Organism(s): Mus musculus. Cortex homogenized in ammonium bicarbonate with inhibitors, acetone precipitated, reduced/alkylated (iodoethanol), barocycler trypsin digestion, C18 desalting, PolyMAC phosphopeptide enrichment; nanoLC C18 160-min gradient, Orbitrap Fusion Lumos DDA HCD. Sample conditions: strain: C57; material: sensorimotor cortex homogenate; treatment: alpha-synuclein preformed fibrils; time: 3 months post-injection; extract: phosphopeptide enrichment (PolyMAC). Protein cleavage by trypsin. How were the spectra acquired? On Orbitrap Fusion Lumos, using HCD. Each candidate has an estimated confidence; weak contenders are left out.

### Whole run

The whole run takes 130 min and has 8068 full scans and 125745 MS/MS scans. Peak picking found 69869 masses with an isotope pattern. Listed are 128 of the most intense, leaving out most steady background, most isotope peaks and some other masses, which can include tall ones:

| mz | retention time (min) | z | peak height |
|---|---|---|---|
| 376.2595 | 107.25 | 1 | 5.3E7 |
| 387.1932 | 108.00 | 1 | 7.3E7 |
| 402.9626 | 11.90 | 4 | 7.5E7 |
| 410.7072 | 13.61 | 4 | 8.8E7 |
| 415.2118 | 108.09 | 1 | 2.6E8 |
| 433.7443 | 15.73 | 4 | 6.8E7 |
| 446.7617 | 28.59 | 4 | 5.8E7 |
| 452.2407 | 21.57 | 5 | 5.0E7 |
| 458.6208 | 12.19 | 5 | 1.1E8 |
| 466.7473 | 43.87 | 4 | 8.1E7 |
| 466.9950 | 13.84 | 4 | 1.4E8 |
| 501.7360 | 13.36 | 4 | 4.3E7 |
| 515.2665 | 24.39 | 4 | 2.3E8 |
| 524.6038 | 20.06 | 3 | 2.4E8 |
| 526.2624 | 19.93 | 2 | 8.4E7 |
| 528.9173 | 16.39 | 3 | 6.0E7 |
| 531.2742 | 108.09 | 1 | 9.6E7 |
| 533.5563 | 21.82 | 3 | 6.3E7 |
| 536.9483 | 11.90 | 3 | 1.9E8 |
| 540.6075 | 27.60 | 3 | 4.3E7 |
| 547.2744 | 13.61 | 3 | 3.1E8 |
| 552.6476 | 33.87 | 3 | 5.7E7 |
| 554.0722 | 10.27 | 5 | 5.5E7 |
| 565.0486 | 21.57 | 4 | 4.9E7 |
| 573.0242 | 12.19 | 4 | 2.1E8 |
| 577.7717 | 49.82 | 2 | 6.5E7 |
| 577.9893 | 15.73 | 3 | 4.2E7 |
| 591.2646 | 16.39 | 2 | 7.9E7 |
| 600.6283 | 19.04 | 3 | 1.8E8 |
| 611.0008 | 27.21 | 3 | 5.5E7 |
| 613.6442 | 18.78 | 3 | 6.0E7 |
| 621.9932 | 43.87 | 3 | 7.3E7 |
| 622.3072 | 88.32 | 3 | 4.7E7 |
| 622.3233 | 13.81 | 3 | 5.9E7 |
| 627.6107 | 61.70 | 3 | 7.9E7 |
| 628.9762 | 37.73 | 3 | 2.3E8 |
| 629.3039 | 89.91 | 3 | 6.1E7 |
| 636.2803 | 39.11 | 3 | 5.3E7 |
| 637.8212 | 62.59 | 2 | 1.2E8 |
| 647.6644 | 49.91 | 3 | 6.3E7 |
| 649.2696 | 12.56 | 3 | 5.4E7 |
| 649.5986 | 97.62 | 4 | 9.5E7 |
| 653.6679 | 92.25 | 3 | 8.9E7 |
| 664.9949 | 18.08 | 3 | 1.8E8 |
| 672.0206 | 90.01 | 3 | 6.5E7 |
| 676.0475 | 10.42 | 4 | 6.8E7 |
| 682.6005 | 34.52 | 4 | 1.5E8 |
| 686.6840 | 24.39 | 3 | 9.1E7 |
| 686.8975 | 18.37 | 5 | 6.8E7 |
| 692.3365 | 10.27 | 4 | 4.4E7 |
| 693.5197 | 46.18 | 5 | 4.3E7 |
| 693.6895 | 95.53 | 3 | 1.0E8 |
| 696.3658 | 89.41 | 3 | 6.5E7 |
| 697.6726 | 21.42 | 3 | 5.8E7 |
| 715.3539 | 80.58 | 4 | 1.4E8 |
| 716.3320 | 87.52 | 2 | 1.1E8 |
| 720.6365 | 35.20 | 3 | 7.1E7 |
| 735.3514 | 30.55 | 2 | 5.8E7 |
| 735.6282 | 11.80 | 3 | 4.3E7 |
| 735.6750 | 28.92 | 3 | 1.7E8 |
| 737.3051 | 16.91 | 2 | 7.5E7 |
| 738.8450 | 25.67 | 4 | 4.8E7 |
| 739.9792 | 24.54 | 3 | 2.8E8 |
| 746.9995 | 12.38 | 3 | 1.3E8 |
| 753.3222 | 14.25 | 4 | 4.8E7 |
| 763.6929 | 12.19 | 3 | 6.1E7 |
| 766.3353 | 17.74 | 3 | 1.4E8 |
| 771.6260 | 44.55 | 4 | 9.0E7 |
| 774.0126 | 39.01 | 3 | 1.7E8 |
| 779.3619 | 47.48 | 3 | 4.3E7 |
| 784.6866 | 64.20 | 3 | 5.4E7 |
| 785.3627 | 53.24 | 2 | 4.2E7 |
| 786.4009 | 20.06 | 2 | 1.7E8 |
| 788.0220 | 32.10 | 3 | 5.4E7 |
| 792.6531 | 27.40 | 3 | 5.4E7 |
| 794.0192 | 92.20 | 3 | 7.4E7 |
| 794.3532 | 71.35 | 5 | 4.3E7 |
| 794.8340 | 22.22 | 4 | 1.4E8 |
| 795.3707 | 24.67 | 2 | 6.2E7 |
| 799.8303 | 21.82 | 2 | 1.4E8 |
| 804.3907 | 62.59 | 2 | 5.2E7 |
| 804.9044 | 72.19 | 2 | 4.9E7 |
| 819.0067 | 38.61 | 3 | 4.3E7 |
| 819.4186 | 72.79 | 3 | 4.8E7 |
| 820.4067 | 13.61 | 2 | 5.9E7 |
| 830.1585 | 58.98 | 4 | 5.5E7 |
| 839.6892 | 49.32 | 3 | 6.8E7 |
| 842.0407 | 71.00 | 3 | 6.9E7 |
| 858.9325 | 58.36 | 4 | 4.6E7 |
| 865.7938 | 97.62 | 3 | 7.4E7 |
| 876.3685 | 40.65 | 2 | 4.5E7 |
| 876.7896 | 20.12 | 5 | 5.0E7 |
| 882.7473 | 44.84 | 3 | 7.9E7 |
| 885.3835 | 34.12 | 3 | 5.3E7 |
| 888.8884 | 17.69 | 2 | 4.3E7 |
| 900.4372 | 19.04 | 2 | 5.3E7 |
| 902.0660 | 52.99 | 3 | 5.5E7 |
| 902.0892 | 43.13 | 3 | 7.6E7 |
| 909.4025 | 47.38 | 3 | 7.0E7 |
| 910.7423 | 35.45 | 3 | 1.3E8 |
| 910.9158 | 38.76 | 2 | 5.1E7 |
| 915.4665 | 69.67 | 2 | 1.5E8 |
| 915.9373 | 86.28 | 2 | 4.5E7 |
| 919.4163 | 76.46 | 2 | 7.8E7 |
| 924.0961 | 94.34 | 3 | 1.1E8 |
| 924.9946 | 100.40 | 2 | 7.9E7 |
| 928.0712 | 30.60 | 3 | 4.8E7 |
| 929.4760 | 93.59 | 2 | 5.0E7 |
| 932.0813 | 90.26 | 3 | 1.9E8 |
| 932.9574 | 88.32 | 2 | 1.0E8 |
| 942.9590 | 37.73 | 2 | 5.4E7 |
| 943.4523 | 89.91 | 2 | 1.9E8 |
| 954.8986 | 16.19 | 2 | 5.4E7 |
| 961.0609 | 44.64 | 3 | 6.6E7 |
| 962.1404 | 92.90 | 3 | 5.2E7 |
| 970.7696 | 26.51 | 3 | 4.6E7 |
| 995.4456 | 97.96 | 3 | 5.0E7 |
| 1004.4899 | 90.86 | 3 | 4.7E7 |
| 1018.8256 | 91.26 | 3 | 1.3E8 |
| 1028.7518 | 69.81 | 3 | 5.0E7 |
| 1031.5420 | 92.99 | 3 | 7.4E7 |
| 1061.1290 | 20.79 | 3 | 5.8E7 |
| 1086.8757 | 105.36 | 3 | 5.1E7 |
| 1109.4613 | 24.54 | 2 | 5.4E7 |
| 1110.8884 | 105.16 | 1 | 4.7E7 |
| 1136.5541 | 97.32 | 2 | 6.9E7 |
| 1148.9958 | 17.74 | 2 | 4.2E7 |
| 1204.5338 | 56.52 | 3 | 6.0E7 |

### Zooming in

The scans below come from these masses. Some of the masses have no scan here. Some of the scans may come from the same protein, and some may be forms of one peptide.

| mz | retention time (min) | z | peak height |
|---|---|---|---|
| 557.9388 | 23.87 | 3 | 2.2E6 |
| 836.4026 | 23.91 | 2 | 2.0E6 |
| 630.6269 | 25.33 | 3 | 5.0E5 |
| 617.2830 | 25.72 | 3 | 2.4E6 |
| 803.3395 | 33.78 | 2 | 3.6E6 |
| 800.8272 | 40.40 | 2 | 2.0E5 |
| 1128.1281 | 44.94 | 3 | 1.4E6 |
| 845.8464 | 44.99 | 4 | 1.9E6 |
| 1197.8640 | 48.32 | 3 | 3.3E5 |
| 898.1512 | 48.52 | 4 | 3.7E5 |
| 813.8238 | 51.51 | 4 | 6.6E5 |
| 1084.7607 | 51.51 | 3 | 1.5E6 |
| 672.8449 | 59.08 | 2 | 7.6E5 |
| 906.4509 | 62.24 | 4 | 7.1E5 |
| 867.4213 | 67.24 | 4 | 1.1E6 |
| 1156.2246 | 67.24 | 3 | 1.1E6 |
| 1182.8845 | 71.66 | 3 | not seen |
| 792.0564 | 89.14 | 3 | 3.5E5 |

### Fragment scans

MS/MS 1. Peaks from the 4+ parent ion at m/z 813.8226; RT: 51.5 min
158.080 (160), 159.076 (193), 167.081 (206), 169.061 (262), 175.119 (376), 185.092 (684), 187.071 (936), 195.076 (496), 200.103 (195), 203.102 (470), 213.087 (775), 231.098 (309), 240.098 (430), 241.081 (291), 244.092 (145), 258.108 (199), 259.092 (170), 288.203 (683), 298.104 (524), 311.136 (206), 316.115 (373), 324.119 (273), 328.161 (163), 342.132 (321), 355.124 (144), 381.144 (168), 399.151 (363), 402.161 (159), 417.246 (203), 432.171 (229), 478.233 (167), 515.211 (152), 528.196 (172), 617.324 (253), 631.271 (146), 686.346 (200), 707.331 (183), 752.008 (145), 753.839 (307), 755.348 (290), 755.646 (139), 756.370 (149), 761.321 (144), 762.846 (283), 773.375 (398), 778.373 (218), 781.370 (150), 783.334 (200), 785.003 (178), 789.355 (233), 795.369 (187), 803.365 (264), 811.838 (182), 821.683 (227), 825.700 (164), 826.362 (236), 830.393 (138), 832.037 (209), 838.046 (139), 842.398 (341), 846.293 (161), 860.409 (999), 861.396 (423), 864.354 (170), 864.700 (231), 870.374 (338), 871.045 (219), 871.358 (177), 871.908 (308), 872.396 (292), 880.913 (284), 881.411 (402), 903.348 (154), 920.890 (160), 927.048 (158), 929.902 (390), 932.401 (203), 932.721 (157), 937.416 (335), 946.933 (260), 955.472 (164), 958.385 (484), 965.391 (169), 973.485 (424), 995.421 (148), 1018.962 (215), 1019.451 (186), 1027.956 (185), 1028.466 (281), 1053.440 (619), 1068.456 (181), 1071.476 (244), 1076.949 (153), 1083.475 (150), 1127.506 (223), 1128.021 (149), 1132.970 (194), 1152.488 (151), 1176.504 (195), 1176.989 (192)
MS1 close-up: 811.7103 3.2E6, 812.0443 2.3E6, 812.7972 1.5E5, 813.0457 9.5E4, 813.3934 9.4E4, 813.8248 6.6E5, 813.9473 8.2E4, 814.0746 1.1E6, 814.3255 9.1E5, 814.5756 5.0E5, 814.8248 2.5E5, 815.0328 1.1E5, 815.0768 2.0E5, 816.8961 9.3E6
Ranked matches: {"ETEGEEQAQYMHVGS[+79.9663]C[+57.0215]QHLSSS[+79.9663]AEELR": 0.90, "ETEGEEQAQYMHVGS[+79.9663]C[+57.0215]QHLSS[+79.9663]SAEELR": 0.10}
Assigned peaks under the best match: 175.119 (y1) | 203.102 (a2) | 213.087 (b2-H2O) | 231.098 (b2) | 288.203 (y2) | 298.104 (internal EGE-H2O) | 316.115 (internal EGE) | 328.161 (internal QAQ) | 342.132 (b3-H2O) | 399.151 (b4-H2O) | 417.246 (y3) | 432.171 (internal YMH) | 528.196 (b5-H2O) | 617.324 (y5) | 686.346 (y6-H3PO4) | 773.375 (y7-H3PO4) | 811.838 (y14-H3PO4(2+)) | 860.409 (y8-H3PO4) | 871.358 (y7) | 929.902 (y16-H3PO4(2+)) | 958.385 (y8) | 995.421 (y17-H3PO4(2+)) | 1071.476 (y9) | 1076.949 (y18-H3PO4(2+)) | 1176.504 (y20-H3PO4(2+))

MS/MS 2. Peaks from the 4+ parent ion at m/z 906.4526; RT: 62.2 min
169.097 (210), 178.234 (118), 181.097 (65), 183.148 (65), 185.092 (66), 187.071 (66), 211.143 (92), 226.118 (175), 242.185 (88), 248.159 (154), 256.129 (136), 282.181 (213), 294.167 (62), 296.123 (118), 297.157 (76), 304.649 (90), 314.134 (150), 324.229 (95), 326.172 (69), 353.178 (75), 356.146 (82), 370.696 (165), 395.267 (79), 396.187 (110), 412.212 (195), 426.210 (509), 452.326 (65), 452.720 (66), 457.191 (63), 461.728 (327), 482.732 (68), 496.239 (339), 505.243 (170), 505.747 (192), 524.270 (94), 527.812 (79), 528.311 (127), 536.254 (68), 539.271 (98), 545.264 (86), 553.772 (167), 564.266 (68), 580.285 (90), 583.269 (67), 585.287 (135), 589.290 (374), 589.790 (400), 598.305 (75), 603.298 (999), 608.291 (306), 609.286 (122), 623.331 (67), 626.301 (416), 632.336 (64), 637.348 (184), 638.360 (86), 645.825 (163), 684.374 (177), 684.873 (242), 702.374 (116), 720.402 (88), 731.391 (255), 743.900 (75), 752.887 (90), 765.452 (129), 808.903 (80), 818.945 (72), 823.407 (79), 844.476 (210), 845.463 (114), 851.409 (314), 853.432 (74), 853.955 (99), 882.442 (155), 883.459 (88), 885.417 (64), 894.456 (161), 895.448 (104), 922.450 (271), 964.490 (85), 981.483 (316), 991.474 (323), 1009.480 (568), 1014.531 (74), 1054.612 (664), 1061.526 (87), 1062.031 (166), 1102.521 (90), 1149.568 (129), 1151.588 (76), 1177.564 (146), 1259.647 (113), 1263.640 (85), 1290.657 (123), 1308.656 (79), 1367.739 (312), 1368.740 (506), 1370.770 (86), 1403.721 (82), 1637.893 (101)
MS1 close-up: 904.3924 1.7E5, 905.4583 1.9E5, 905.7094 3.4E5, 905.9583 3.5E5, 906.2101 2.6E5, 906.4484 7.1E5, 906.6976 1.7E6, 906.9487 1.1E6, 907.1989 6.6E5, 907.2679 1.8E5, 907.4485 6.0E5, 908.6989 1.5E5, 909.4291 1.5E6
Ranked matches: {"RHSGTSPQASPALLTEEGS[+79.9663]PTAPTDPILKPEETK": 0.80, "RHSGTSPQASPALLT[+79.9663]EEGSPTAPTDPILKPEETK": 0.05}
Assigned peaks under the best match: 169.097 (internal PA) | 183.148 (internal PI-CO) | 185.092 (internal SP) | 187.071 (internal EG) | 211.143 (internal PI) | 226.118 (internal PQ) | 242.185 (internal LK) | 248.159 (y2) | 256.129 (internal ASP) | 282.181 (internal PAL) | 294.167 (b2) | 296.123 (internal PTD-H2O) | 297.157 (internal PQA) | 304.649 (b6-H2O(2+)) | 314.134 (internal PTD) | 324.229 (internal PIL) | 326.172 (internal DPI) | 353.178 (b7-H2O(2+)) | 356.146 (internal PEE) | 395.267 (internal PALL) | 426.210 (b8(2+)) | 452.326 (internal PILK) | 452.720 (b9-H2O(2+)) | 457.191 (internal PEET) | 461.728 (b9(2+)) | 496.239 (b10-H2O(2+)) | 505.243 (b10(2+)) | 505.747 (b10(2+)+i) | 524.270 (internal PTDPI) | 527.812 (y9(2+)) | 539.271 (b5) | 553.772 (b11(2+)) | 580.285 (b12-H2O(2+)) | 583.269 (internal PTAPTD) | 585.287 (y5-H2O) | 589.290 (b12(2+)) | 589.790 (b12(2+)+i) | 598.305 (a6) | 603.298 (y5) | 608.291 (b6-H2O) | 626.301 (b6) | 645.825 (b13(2+)) | 684.374 (y12(2+)) | 684.873 (y12(2+)+i) | 702.374 (b14(2+)) | 731.391 (y6) | 743.900 (b15-H2O(2+)) | 752.887 (b15(2+)) | 808.903 (b16-NH3(2+)) | 818.945 (y15(2+)) | 844.476 (y7) | 851.409 (b8) | 894.456 (a9) | 922.450 (b9) | 981.483 (a10) | 991.474 (b10-H2O) | 1009.480 (b10) | 1054.612 (y9) | 1061.526 (y20-H3PO4(2+)) | 1062.031 (y20-H3PO4(2+)+i) | 1149.568 (a12) | 1177.564 (b12) | 1290.657 (b13) | 1367.739 (y12) | 1368.740 (y12+i)

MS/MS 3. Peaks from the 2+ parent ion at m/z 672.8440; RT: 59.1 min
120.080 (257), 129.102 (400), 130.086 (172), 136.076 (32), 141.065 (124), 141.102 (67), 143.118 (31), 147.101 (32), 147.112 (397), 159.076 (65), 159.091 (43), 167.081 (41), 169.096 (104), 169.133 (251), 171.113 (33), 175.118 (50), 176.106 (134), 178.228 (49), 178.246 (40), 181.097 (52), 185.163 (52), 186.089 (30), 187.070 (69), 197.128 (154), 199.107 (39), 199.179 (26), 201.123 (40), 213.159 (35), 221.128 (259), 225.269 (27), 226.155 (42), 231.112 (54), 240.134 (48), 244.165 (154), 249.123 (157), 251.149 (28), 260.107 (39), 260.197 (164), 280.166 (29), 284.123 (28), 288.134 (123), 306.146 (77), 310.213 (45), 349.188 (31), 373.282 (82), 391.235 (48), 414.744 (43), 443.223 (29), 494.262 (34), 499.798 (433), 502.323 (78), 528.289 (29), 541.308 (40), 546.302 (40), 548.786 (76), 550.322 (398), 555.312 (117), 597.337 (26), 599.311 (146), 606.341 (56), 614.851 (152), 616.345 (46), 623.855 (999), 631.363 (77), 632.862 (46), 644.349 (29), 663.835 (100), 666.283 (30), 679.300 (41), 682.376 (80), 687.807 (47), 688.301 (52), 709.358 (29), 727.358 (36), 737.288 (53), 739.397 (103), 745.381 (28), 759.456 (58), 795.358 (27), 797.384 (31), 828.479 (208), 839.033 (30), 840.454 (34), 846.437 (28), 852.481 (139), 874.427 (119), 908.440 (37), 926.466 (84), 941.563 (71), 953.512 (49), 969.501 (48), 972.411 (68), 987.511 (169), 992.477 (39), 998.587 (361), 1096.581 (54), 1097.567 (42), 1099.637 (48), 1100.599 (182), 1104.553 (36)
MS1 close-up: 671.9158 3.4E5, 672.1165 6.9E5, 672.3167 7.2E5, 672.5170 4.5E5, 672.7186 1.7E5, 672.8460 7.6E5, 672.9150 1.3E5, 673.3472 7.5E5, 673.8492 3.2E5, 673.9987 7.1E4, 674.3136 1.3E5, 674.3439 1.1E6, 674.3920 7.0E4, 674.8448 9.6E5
Ranked matches: {"FTGLS[+79.9663]KEELLK": 0.99}
Assigned peaks: 120.080 (Imm-F) | 129.102 (y1-H2O) | 130.086 (y1-NH3) | 141.065 (internal TG-H2O) | 143.118 (internal GL-CO) | 147.112 (y1) | 159.076 (internal TG) | 171.113 (internal GL) | 221.128 (a2) | 231.112 (b2-H2O) | 249.123 (b2) | 260.197 (y2) | 288.134 (b3-H2O) | 306.146 (b3) | 373.282 (y3) | 414.744 (y7-H3PO4(2+)) | 494.262 (b9-H3PO4(2+)) | 499.798 (y9-H3PO4(2+)) | 502.323 (y4) | 548.786 (y9(2+)) | 550.322 (y10-H3PO4(2+)) | 599.311 (y10(2+)) | 616.345 (b6-H3PO4) | 623.855 (parent-H3PO4(2+)) | 631.363 (y5) | 663.835 (parent-H2O(2+)) | 745.381 (b7-H3PO4) | 759.456 (y6) | 828.479 (y7-H3PO4) | 874.427 (b8-H3PO4) | 908.440 (y7-H2O) | 926.466 (y7) | 941.563 (y8-H3PO4) | 972.411 (b8) | 987.511 (b9-H3PO4) | 998.587 (y9-H3PO4) | 1096.581 (y9) | 1099.637 (y10-H3PO4) | 1100.599 (b10-H3PO4)

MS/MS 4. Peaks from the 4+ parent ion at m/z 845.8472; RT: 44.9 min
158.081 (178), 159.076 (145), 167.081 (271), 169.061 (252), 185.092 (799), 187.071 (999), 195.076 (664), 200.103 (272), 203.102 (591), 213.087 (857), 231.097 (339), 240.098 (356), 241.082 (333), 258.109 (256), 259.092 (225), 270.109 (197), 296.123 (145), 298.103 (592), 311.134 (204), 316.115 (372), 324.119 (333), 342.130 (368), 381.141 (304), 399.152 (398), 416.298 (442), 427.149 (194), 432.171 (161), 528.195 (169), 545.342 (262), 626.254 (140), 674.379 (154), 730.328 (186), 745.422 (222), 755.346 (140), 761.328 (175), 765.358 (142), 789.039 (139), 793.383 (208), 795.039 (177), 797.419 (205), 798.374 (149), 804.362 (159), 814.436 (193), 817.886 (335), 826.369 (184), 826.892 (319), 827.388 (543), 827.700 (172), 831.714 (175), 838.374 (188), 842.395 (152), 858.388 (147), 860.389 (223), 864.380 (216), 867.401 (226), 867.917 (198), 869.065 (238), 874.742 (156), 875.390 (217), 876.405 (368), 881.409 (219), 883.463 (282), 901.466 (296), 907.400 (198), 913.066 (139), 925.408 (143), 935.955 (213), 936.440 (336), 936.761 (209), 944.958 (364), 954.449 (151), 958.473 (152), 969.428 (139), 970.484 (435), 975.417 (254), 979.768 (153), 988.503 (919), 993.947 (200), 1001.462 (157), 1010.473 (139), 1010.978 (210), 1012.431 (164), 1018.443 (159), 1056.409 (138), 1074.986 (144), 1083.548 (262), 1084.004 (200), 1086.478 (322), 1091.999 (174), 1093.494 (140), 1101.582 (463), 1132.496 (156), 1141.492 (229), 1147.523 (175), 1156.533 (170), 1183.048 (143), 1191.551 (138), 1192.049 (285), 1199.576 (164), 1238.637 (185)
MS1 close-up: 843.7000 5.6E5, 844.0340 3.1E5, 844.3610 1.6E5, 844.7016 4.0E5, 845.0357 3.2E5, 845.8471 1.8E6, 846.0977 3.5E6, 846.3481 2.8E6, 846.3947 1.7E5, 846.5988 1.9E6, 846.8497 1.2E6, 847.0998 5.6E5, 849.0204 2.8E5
Compared with scan 1, the neutral mass is about 128.10 Da heavier. Recurring here: that scan's b2. Moved by the same mass: that scan's y2 to 416.298 (y3 here), y3 to 545.342 (y4 here), y5 to 745.422 (y6 here), y8 to 1086.478 (y9 here), y9 to 1199.576 (y10 here).
Ranked matches: {"ETEGEEQAQYMHVGS[+79.9663]C[+57.0215]QHLSSS[+79.9663]AEELRK": 0.70, "ETEGEEQAQYMHVGS[+79.9663]C[+57.0215]QHLSS[+79.9663]SAEELRK": 0.15, "something else": 0.15}
Assigned peaks under the best match: 203.102 (a2) | 213.087 (b2-H2O) | 231.097 (b2) | 298.103 (internal EGE-H2O) | 316.115 (internal EGE) | 342.130 (b3-H2O) | 399.152 (b4-H2O) | 416.298 (y3) | 432.171 (internal YMH) | 528.195 (b5-H2O) | 545.342 (y4) | 674.379 (y5) | 745.422 (y6) | 814.436 (y7-H3PO4) | 901.466 (y8-H3PO4) | 988.503 (y9-H3PO4) | 993.947 (y17-H3PO4(2+)) | 1086.478 (y9) | 1101.582 (y10-H3PO4) | 1199.576 (y10)

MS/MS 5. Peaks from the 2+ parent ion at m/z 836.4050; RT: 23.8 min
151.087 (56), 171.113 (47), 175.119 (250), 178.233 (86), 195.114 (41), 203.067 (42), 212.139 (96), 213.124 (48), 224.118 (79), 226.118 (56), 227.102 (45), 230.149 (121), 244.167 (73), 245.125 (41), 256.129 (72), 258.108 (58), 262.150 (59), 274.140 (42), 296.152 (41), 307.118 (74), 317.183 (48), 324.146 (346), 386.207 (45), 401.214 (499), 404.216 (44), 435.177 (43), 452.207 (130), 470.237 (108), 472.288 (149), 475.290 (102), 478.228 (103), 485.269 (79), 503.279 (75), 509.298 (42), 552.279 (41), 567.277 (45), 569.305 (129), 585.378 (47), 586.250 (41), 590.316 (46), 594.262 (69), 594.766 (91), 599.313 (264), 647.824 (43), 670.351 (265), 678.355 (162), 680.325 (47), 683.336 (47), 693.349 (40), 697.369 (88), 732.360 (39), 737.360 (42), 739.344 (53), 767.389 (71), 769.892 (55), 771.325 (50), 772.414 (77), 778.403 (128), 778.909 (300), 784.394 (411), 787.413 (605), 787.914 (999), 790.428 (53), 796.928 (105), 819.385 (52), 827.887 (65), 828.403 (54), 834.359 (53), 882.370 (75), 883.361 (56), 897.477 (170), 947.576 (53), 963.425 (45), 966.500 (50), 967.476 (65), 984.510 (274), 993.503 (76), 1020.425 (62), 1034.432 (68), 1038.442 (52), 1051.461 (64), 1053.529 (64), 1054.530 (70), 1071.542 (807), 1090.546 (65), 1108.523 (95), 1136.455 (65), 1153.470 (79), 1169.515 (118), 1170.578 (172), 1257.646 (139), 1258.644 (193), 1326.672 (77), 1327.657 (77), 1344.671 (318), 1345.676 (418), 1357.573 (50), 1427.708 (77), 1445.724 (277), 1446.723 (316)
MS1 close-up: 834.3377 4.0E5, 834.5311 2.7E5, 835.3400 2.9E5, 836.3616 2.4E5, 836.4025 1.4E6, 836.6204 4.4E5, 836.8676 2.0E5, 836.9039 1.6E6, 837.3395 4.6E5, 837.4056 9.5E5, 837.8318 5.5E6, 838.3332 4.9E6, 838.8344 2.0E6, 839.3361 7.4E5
Ranked matches: {"KTSSVSSISQVS[+79.9663]PER": 0.99}
Assigned peaks: 175.119 (y1) | 212.139 (b2-H2O) | 213.124 (b2-NH3) | 227.102 (internal PE) | 230.149 (b2) | 256.129 (internal SSV-H2O) | 274.140 (internal SSV) | 317.183 (b3) | 386.207 (b4-H2O) | 401.214 (y3) | 404.216 (b4) | 470.237 (y4-H3PO4) | 475.290 (a5) | 485.269 (b5-H2O) | 503.279 (b5) | 569.305 (y5-H3PO4) | 590.316 (b6) | 697.369 (y6-H3PO4) | 772.414 (b8-H2O) | 784.394 (y7-H3PO4) | 787.413 (parent-H3PO4(2+)) | 787.914 (parent-H3PO4(2+)+i) | 790.428 (b8) | 827.887 (parent-NH3(2+)) | 882.370 (y7) | 897.477 (y8-H3PO4) | 984.510 (y9-H3PO4) | 1071.542 (y10-H3PO4) | 1169.515 (y10) | 1257.646 (y12-H3PO4) | 1258.644 (y12-H3PO4+i) | 1344.671 (y13-H3PO4) | 1345.676 (y13-H3PO4+i) | 1445.724 (y14-H3PO4) | 1446.723 (y14-H3PO4+i)

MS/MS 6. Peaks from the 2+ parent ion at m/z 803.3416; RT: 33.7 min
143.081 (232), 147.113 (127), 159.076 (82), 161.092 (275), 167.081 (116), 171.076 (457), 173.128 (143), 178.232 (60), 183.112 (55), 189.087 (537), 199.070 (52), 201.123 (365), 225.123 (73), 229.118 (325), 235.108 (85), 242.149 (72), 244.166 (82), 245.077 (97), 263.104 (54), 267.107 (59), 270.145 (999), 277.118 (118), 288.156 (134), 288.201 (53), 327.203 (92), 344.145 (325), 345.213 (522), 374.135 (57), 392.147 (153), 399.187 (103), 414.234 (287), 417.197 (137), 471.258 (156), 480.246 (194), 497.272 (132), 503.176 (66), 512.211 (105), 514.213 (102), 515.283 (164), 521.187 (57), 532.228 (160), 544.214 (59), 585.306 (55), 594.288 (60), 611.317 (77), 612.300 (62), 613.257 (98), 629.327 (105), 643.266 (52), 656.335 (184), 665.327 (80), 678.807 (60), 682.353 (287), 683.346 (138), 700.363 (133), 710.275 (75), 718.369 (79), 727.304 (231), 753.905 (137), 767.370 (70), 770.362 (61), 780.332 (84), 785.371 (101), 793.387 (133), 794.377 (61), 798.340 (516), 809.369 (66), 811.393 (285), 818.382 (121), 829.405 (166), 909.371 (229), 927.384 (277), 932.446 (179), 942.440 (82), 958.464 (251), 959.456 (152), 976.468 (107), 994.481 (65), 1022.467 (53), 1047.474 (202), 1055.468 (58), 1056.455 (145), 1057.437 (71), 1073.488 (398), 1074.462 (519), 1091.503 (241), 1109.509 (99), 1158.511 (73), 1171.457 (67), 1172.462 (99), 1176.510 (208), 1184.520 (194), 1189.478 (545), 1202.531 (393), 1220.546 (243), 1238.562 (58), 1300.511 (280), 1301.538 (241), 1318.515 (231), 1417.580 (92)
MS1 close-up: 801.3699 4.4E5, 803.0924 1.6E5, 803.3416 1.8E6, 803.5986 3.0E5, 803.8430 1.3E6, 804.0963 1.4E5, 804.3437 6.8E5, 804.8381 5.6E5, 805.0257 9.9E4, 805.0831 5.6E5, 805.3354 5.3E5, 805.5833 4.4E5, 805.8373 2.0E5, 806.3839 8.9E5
Ranked matches: {"STVEDFEANTS[+79.9663]PTK": 0.98}
Assigned peaks: 147.113 (y1) | 161.092 (a2) | 171.076 (b2-H2O) | 173.128 (internal TV-CO) | 183.112 (internal TV-H2O) | 189.087 (b2) | 201.123 (internal TV) | 229.118 (internal VE) | 235.108 (internal DF-CO) | 245.077 (internal ED) | 263.104 (internal DF) | 270.145 (b3-H2O) | 277.118 (internal FE) | 288.156 (b3) | 327.203 (y3-H2O) | 344.145 (internal VED) | 345.213 (y3) | 374.135 (internal EDF-H2O) | 392.147 (internal EDF) | 399.187 (b4-H2O) | 414.234 (y4-H3PO4) | 417.197 (b4) | 512.211 (y4) | 514.213 (b5-H2O) | 515.283 (y5-H3PO4) | 521.187 (internal EDFE) | 532.228 (b5) | 613.257 (y5) | 629.327 (y6-H3PO4) | 700.363 (y7-H3PO4) | 710.275 (y6-NH3) | 727.304 (y6) | 780.332 (y7-H2O) | 798.340 (y7) | 829.405 (y8-H3PO4) | 909.371 (y8-H2O) | 927.384 (y8) | 976.468 (y9-H3PO4) | 1057.437 (y9-NH3) | 1074.462 (y9) | 1091.503 (y10-H3PO4) | 1171.457 (y10-H2O) | 1172.462 (y10-NH3) | 1189.478 (y10) | 1220.546 (y11-H3PO4) | 1300.511 (y11-H2O) | 1318.515 (y11) | 1417.580 (y12)

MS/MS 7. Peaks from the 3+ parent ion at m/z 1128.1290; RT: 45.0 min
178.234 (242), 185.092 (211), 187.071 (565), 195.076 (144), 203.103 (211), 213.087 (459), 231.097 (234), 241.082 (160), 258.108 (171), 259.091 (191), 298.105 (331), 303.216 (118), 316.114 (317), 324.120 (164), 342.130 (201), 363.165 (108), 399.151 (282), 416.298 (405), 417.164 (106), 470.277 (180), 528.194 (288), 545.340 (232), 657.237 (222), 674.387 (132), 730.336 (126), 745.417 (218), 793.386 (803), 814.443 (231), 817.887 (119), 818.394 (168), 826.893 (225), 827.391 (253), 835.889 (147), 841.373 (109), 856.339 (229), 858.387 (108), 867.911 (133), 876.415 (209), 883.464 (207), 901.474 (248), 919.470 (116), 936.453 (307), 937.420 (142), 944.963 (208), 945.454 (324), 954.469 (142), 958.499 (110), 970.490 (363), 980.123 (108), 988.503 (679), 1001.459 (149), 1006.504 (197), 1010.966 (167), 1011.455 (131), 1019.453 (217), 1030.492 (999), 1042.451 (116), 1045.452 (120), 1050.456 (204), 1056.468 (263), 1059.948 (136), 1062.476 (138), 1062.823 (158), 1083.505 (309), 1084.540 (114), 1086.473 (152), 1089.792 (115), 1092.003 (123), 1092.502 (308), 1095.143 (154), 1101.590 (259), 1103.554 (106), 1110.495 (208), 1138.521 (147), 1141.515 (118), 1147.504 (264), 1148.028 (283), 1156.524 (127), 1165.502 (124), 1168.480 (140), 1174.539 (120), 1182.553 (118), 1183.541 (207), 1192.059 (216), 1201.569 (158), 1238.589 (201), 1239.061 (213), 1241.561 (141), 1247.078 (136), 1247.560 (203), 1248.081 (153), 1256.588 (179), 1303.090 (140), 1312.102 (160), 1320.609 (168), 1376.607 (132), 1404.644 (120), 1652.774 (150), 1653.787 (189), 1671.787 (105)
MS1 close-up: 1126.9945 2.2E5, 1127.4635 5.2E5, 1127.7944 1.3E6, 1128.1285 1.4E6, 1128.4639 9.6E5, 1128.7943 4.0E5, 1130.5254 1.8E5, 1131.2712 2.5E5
Ranked matches: {"ETEGEEQAQY[+79.9663]MHVGSC[+57.0215]QHLSSS[+79.9663]AEELRK isolated at M+2": 0.65, "ETEGEEQAQYMHVGS[+79.9663]C[+57.0215]QHLSSS[+79.9663]AEELRK isolated at M+2": 0.10, "ETEGEEQAQY[+79.9663]MHVGSC[+57.0215]QHLSS[+79.9663]SAEELRK isolated at M+2": 0.05, "something else": 0.20}
Assigned peaks under the best match: 203.103 (a2) | 213.087 (b2-H2O) | 231.097 (b2) | 298.105 (internal EGE-H2O) | 303.216 (y2) | 316.114 (internal EGE) | 342.130 (b3-H2O) | 399.151 (b4-H2O) | 416.298 (y3) | 417.164 (b4) | 528.194 (b5-H2O) | 545.340 (y4) | 657.237 (b6-H2O) | 674.387 (y5) | 745.417 (y6) | 814.443 (y7-H3PO4) | 835.889 (y15-H3PO4(2+)) | 856.339 (b8-H2O) | 901.474 (y8-H3PO4) | 988.503 (y9-H3PO4) | 1059.948 (y18-NH3(2+)) | 1086.473 (y9) | 1101.590 (y10-H3PO4) | 1182.553 (y10-NH3)

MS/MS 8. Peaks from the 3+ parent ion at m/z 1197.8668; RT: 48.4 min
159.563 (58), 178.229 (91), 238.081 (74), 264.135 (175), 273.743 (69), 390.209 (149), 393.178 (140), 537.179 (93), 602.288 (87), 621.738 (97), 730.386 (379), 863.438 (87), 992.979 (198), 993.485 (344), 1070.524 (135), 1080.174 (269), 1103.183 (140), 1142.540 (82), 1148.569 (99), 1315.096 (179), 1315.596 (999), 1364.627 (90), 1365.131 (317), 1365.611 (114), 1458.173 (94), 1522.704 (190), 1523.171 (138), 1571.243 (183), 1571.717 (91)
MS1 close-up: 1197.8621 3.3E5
Ranked matches: {"GQS[+79.9663]PPESVVPEESSDVREGC[+57.0215]LEAPQDKPDQSR isolated at M+2": 0.50, "GQSPPES[+79.9663]VVPEESSDVREGC[+57.0215]LEAPQDKPDQSR isolated at M+2": 0.10, "something else": 0.40}
Assigned peaks under the best match: 390.209 (y3) | 602.288 (y5) | 730.386 (y6) | 992.979 (y17(2+)) | 993.485 (y17(2+)+i) | 1070.524 (y9) | 1315.096 (y23(2+)) | 1315.596 (y23(2+)+i) | 1364.627 (y24(2+)) | 1365.131 (y24(2+)+i)

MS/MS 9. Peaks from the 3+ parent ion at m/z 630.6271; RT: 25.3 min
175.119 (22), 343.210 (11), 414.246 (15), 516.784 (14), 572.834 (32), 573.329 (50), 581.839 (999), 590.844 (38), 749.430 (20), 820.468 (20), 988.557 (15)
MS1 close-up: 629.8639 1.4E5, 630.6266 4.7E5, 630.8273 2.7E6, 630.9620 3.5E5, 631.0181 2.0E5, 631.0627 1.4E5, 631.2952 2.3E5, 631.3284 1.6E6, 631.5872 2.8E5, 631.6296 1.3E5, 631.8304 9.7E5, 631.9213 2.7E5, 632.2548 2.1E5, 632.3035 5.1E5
Ranked matches: {"STVEDFEANTS[+79.9663]PTKKR": 0.35, "S[+79.9663]TVEDFEANTSPTKKR": 0.10, "STVEDFEANTSPT[+79.9663]KKR": 0.05, "something else": 0.50}
Assigned peaks under the best match: 175.119 (y1)

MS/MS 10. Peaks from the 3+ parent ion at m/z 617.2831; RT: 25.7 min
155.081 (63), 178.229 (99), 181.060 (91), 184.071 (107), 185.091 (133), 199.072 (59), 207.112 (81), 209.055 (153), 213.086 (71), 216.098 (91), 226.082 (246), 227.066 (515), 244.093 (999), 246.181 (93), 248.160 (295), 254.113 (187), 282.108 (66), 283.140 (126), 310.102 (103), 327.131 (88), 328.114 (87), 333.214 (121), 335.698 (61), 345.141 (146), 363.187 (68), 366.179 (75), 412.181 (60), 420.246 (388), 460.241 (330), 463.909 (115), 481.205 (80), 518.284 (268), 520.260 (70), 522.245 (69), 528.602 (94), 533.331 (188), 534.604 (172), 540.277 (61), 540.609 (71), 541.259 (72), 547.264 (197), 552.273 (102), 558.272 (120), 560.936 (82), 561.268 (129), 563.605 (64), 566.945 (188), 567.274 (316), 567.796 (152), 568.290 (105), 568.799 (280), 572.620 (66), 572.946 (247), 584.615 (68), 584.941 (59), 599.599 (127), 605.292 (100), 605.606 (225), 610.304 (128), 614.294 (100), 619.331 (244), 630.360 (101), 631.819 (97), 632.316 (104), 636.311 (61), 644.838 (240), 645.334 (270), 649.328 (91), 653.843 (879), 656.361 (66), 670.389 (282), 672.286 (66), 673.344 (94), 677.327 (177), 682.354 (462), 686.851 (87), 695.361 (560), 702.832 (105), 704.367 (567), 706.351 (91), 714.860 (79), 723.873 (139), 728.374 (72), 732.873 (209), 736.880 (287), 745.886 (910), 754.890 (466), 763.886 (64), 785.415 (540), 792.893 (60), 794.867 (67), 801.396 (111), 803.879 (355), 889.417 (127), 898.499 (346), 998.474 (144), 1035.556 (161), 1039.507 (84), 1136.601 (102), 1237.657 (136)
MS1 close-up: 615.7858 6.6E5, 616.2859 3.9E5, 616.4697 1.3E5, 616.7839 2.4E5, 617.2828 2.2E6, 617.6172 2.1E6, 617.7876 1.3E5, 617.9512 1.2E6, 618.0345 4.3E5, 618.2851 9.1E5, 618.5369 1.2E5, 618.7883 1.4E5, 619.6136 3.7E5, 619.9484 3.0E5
Ranked matches: {"DQTTSTT[+79.9663]HIN[+0.9840]HISSVK": 0.80, "something else": 0.20}
Assigned peaks: 216.098 (a2) | 226.082 (b2-H2O) | 227.066 (b2-NH3) | 244.093 (b2) | 246.181 (y2) | 327.131 (b3-H2O) | 328.114 (b3-NH3) | 333.214 (y3) | 335.698 (y6(2+)) | 345.141 (b3) | 366.179 (internal HIN[+0.9840]) | 420.246 (y4) | 518.284 (y9(2+)) | 533.331 (y5) | 653.843 (y12-H3PO4(2+)) | 670.389 (y6) | 702.832 (y12(2+)) | 704.367 (y13-H3PO4(2+)) | 754.890 (y14-H3PO4(2+)) | 785.415 (y7) | 794.867 (y14-H2O(2+)) | 803.879 (y14(2+)) | 898.499 (y8) | 1035.556 (y9)

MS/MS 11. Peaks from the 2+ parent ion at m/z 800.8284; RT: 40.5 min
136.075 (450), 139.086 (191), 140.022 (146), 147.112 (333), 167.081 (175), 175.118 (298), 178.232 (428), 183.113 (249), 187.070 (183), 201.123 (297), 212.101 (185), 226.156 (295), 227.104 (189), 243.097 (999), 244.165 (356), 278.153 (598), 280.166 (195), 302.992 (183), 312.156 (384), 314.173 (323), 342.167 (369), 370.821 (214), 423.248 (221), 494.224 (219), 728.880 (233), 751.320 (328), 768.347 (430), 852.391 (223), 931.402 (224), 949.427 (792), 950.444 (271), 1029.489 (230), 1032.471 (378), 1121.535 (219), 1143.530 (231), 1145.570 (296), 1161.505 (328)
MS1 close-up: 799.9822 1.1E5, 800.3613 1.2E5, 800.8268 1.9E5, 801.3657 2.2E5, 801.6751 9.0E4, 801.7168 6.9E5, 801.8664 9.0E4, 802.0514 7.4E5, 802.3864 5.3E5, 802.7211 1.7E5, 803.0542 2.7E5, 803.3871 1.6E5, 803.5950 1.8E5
Ranked matches: {"[+42.0106]-AEVET[+79.9663]PTGAETDMK": 0.99}
Assigned peaks: 147.112 (y1) | 243.097 (b2) | 278.153 (y2) | 314.173 (a3) | 342.167 (b3) | 494.224 (y4) | 751.320 (y7) | 852.391 (y8) | 931.402 (y9-H2O) | 949.427 (y9) | 1032.471 (y10-H3PO4) | 1161.505 (y11-H3PO4)

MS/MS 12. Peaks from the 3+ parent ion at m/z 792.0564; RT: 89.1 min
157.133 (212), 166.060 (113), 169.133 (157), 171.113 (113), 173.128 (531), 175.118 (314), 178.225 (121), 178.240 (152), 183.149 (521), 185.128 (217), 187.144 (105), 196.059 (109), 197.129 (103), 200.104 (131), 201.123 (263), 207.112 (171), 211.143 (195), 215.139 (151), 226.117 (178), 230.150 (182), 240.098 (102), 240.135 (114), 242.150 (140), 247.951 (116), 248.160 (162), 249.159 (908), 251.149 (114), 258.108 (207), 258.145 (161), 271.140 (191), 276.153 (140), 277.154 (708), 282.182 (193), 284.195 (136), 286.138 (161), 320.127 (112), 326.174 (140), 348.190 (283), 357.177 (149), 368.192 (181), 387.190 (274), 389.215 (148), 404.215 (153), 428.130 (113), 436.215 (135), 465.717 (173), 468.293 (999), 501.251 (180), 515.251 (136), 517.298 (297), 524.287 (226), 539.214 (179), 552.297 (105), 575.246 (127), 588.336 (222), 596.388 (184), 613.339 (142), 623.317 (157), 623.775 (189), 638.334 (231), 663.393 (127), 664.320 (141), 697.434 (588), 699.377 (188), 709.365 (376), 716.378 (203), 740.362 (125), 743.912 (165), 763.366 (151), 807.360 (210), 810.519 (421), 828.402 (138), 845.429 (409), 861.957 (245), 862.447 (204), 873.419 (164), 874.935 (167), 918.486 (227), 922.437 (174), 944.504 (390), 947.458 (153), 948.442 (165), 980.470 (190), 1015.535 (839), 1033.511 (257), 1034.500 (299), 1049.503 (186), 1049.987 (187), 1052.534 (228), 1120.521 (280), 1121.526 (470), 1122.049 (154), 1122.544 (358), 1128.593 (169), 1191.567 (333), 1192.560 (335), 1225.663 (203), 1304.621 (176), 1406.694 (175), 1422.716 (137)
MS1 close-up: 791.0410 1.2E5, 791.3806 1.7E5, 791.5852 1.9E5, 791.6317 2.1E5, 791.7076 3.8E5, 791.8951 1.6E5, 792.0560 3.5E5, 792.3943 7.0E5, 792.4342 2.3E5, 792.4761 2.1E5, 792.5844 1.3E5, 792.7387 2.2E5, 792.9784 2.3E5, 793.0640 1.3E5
Ranked matches: {"AAQAS[+79.9663]LNALNDPIAVEQALQEK": 0.90}
Assigned peaks: 258.145 (y2-H2O) | 271.140 (b3) | 276.153 (y2) | 282.182 (internal PIA) | 357.177 (internal VEQ) | 387.190 (y3-NH3) | 404.215 (y3) | 517.298 (y4) | 524.287 (b6-H3PO4) | 588.336 (y5) | 613.339 (y11(2+)) | 638.334 (b7-H3PO4) | 699.377 (y6-NH3) | 709.365 (b8-H3PO4) | 828.402 (y7-NH3) | 845.429 (y7) | 944.504 (y8) | 1015.535 (y9) | 1052.534 (y19(2+)) | 1225.663 (y11)
Another precursor seems to contribute: IGILHENFQTLKVEDNFEDIITKPPVR (4+, m/z 792.18): 171.113 (b2) | 175.118 (y1) | 284.195 (b3) | 468.293 (y4) | 596.388 (y5) | 697.434 (y6) | 810.519 (y7)

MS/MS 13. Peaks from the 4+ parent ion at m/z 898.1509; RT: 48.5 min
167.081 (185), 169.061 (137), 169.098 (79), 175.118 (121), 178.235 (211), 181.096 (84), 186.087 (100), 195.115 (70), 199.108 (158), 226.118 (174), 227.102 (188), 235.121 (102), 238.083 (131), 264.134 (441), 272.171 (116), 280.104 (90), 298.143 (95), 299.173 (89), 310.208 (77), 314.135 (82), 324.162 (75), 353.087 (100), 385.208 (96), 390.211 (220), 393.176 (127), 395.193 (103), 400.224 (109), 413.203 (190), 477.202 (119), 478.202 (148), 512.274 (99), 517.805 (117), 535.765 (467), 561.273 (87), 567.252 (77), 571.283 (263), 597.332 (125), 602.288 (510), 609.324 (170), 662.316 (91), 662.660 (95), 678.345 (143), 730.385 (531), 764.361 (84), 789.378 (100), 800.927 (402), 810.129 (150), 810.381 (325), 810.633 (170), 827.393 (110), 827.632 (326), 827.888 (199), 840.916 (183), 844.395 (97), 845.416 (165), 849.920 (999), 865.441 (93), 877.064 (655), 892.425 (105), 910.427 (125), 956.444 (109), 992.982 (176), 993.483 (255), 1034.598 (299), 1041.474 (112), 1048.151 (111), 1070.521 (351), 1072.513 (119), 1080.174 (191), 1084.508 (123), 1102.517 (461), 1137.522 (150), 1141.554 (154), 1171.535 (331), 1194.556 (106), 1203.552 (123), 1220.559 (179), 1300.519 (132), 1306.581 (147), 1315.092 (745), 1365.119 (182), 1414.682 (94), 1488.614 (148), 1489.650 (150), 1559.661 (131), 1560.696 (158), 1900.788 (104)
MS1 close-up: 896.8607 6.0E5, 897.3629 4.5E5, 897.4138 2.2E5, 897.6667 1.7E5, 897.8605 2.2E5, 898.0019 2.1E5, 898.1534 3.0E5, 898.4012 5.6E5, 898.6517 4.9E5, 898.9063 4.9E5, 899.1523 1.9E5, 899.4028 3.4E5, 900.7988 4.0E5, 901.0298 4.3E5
Ranked matches: {"GQS[+79.9663]PPESVVPEESSDVREGC[+57.0215]LEAPQDKPDQSR": 0.85, "something else": 0.15}
Assigned peaks: 169.061 (b2-NH3) | 175.118 (y1) | 186.087 (b2) | 314.135 (internal PES) | 353.087 (b3) | 390.211 (y3) | 413.203 (internal PESV) | 512.274 (internal PESVV) | 535.765 (y9(2+)) | 571.283 (y10(2+)) | 602.288 (y5) | 609.324 (internal PPESVV) | 662.316 (y17(3+)) | 730.385 (y6) | 764.361 (b8-H3PO4) | 810.129 (y29(4+)) | 810.381 (y29(4+)+i) | 810.633 (y29(4+)+2i) | 827.393 (y7-H2O) | 845.416 (y7) | 877.064 (y23(3+)) | 956.444 (y8-NH3) | 992.982 (y17(2+)) | 993.483 (y17(2+)+i) | 1070.521 (y9) | 1137.522 (y20(2+)) | 1141.554 (y10) | 1306.581 (y23-NH3(2+)) | 1315.092 (y23(2+))

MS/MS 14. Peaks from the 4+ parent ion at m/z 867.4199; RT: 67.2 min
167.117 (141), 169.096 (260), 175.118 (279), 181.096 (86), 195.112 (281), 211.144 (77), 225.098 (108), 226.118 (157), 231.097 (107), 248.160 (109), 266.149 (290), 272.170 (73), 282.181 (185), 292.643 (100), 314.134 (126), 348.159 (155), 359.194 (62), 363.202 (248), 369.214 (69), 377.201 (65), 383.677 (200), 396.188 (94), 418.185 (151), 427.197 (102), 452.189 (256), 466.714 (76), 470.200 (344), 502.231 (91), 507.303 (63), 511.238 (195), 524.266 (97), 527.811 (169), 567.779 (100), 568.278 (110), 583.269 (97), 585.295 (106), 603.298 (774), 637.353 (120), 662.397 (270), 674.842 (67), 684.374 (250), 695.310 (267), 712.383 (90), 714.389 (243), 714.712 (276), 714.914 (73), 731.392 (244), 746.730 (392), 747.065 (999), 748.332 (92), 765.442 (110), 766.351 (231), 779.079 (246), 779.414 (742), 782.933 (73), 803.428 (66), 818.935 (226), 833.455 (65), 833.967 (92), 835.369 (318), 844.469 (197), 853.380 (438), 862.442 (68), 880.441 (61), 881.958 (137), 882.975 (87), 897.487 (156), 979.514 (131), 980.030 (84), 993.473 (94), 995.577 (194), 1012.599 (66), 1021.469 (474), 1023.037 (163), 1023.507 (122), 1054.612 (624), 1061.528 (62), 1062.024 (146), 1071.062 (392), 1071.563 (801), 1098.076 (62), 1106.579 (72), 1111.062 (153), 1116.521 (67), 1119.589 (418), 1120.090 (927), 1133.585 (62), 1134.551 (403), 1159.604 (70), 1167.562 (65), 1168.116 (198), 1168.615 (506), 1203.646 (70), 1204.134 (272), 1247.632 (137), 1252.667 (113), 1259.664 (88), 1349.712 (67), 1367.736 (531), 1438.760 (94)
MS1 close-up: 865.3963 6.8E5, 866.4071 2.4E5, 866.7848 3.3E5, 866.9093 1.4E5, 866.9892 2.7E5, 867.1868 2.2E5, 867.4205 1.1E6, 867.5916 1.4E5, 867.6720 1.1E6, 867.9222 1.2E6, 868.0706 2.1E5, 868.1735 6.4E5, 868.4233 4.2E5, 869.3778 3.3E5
Ranked matches: {"HSGTSPQASPALLTEEGS[+79.9663]PTAPTDPILKPEETK": 0.98}
Assigned peaks: 225.098 (b2) | 248.160 (y2) | 282.181 (internal PAL) | 314.134 (internal PTD) | 348.159 (b7(2+)) | 359.194 (y3-H2O) | 369.214 (internal SPAL) | 377.201 (y3) | 383.677 (b8(2+)) | 418.185 (b9-H2O(2+)) | 427.197 (b9(2+)) | 452.189 (b5-H2O) | 466.714 (b10-H2O(2+)) | 470.200 (b5) | 502.231 (b11-H2O(2+)) | 511.238 (b11(2+)) | 527.811 (y9(2+)) | 567.779 (b12(2+)) | 568.278 (b12(2+)+i) | 583.269 (internal PTAPTD) | 603.298 (y5) | 637.353 (internal PTDPIL) | 674.842 (b14(2+)) | 684.374 (y12(2+)) | 695.310 (b7) | 731.392 (y6) | 748.332 (b8-H2O) | 766.351 (b8) | 818.935 (y15(2+)) | 835.369 (b9-H2O) | 844.469 (y7) | 853.380 (b9) | 881.958 (y17-H3PO4(2+)) | 993.473 (a11) | 1021.469 (b11) | 1054.612 (y9) | 1061.528 (y20-H3PO4(2+)) | 1062.024 (y20-H3PO4(2+)+i) | 1134.551 (b12) | 1247.632 (b13) | 1252.667 (y11-H2O) | 1367.736 (y12)

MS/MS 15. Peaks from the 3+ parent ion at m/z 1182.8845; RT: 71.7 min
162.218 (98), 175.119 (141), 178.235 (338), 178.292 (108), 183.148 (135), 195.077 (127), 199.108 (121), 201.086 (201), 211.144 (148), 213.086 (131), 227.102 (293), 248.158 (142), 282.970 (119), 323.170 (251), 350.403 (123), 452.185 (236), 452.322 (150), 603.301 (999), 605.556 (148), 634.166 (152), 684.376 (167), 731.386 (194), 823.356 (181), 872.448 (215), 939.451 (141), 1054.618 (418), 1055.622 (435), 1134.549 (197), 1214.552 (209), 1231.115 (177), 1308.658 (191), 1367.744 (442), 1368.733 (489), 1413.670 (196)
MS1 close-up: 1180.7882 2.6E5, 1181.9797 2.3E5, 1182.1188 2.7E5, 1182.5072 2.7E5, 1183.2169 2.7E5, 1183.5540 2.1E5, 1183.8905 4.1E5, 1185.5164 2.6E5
Ranked matches: {"HSGTS[+79.9663]PQAS[+79.9663]PALLTEEGSPTAPTDPILKPEETK": 0.15, "HSGTS[+79.9663]PQASPALLTEEGS[+79.9663]PTAPTDPILKPEETK": 0.10, "HSGTSPQAS[+79.9663]PALLTEEGS[+79.9663]PTAPTDPILKPEETK": 0.05, "HSGTSPQASPALLT[+79.9663]EEGS[+79.9663]PTAPTDPILKPEETK": 0.05, "something else": 0.65}
Assigned peaks under the best match: 248.158 (y2) | 452.185 (b5-H3PO4) | 452.322 (internal PILK) | 603.301 (y5) | 684.376 (y12(2+)) | 731.386 (y6) | 1054.618 (y9) | 1055.622 (y9+i) | 1367.744 (y12)

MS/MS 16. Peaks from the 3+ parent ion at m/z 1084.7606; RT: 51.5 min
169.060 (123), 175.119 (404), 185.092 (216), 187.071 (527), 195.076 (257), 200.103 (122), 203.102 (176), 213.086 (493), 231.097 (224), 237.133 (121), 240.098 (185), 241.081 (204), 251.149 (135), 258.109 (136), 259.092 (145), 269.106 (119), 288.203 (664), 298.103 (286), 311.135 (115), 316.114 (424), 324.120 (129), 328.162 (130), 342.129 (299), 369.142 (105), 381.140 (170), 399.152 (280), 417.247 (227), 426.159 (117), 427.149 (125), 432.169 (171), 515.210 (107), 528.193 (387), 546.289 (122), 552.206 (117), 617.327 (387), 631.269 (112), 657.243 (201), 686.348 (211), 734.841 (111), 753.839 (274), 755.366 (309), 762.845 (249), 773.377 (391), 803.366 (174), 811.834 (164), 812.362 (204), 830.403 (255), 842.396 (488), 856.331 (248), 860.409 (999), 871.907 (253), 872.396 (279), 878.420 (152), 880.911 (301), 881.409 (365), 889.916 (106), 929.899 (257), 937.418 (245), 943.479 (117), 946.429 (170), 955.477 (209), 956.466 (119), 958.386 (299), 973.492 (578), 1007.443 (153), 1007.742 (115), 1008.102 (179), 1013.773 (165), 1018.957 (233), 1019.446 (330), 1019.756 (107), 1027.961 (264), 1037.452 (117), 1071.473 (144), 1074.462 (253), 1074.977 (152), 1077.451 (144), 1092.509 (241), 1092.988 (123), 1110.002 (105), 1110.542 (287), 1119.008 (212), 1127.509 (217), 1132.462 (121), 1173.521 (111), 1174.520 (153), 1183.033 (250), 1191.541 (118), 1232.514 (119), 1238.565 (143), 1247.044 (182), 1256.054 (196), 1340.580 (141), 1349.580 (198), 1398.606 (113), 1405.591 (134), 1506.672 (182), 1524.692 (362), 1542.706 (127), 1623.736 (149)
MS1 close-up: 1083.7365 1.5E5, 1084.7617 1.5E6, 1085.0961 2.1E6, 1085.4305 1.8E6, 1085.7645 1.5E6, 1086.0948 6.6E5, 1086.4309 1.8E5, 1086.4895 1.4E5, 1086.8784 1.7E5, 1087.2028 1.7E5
Same neutral mass as scan 1, at another charge and at about the same time. Shared peaks include scan 1's b2, y1, y2, y3, y5, y8 and y9.
Ranked matches: {"ETEGEEQAQYMHVGS[+79.9663]C[+57.0215]QHLSSS[+79.9663]AEELR": 0.70, "ETEGEEQAQY[+79.9663]MHVGSC[+57.0215]QHLSSS[+79.9663]AEELR": 0.25}
Assigned peaks under the best match: 175.119 (y1) | 203.102 (a2) | 213.086 (b2-H2O) | 231.097 (b2) | 288.203 (y2) | 298.103 (internal EGE-H2O) | 316.114 (internal EGE) | 328.162 (internal QAQ) | 342.129 (b3-H2O) | 399.152 (b4-H2O) | 417.247 (y3) | 426.159 (internal C[+57.0215]QH) | 432.169 (internal YMH) | 528.193 (b5-H2O) | 546.289 (y4) | 617.327 (y5) | 657.243 (b6-H2O) | 686.348 (y6-H3PO4) | 773.377 (y7-H3PO4) | 811.834 (y14-H3PO4(2+)) | 856.331 (b8-H2O) | 860.409 (y8-H3PO4) | 929.899 (y16-H3PO4(2+)) | 958.386 (y8) | 973.492 (y9-H3PO4) | 1071.473 (y9) | 1110.542 (y10-H3PO4)

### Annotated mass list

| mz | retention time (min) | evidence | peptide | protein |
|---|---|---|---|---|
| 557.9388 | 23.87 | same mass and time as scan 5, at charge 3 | KTSSVSSISQVS[+79.9663]PER | Pi4ka |
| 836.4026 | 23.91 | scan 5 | KTSSVSSISQVS[+79.9663]PER | Pi4ka |
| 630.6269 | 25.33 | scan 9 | STVEDFEANTS[+79.9663]PTKKR (only a guess) | Fam171b, if the peptide is right |
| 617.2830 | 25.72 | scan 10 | DQTTSTT[+79.9663]HIN[+0.9840]HISSVK (uncertain) | Fam171b, if the peptide is right |
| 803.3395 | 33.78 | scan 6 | STVEDFEANTS[+79.9663]PTK | Fam171b |
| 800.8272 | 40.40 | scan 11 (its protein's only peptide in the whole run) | [+42.0106]-AEVET[+79.9663]PTGAETDMK | Tmem222 (rests on one peptide) |
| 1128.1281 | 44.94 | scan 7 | ETEGEEQAQY[+79.9663]MHVGSC[+57.0215]QHLSSS[+79.9663]AEELRK isolated at M+2 (site uncertain) | Kcna3 |
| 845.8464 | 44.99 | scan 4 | ETEGEEQAQYMHVGS[+79.9663]C[+57.0215]QHLSSS[+79.9663]AEELRK (site uncertain) | Kcna3 |
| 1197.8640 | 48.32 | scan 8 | GQS[+79.9663]PPESVVPEESSDVREGC[+57.0215]LEAPQDKPDQSR isolated at M+2 (only a guess) | Lmtk2, if the peptide is right |
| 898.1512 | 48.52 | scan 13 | GQS[+79.9663]PPESVVPEESSDVREGC[+57.0215]LEAPQDKPDQSR | Lmtk2 |
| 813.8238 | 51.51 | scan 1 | ETEGEEQAQYMHVGS[+79.9663]C[+57.0215]QHLSSS[+79.9663]AEELR (site uncertain) | Kcna3 |
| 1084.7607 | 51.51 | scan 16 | ETEGEEQAQYMHVGS[+79.9663]C[+57.0215]QHLSSS[+79.9663]AEELR (site uncertain) | Kcna3 |
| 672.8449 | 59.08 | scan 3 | FTGLS[+79.9663]KEELLK | Slc3a2 |
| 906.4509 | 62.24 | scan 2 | RHSGTSPQASPALLTEEGS[+79.9663]PTAPTDPILKPEETK (site uncertain) | Lmtk2 |
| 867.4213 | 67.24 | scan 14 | HSGTSPQASPALLTEEGS[+79.9663]PTAPTDPILKPEETK | Lmtk2 |
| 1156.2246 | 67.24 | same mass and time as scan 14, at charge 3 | HSGTSPQASPALLTEEGS[+79.9663]PTAPTDPILKPEETK | Lmtk2 |
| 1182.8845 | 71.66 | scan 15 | HSGTS[+79.9663]PQAS[+79.9663]PALLTEEGSPTAPTDPILKPEETK (only a guess) | Lmtk2, if the peptide is right |
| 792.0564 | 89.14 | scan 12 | AAQAS[+79.9663]LNALNDPIAVEQALQEK | Utrn |

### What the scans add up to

- Scans 1, 4, 7 and 16: 2 peptides of Potassium voltage-gated channel subfamily A member 3 (Kcna3, P16390). These scans cover residues 443-470 of its 528 residues.
- Scans 2, 13 and 14: 3 peptides of Serine/threonine-protein kinase LMTK2 (Lmtk2, Q3TYD6). These scans cover residues 779-812 and 1102-1133 of its 1471 residues. Scans 8 and 15 may belong here too.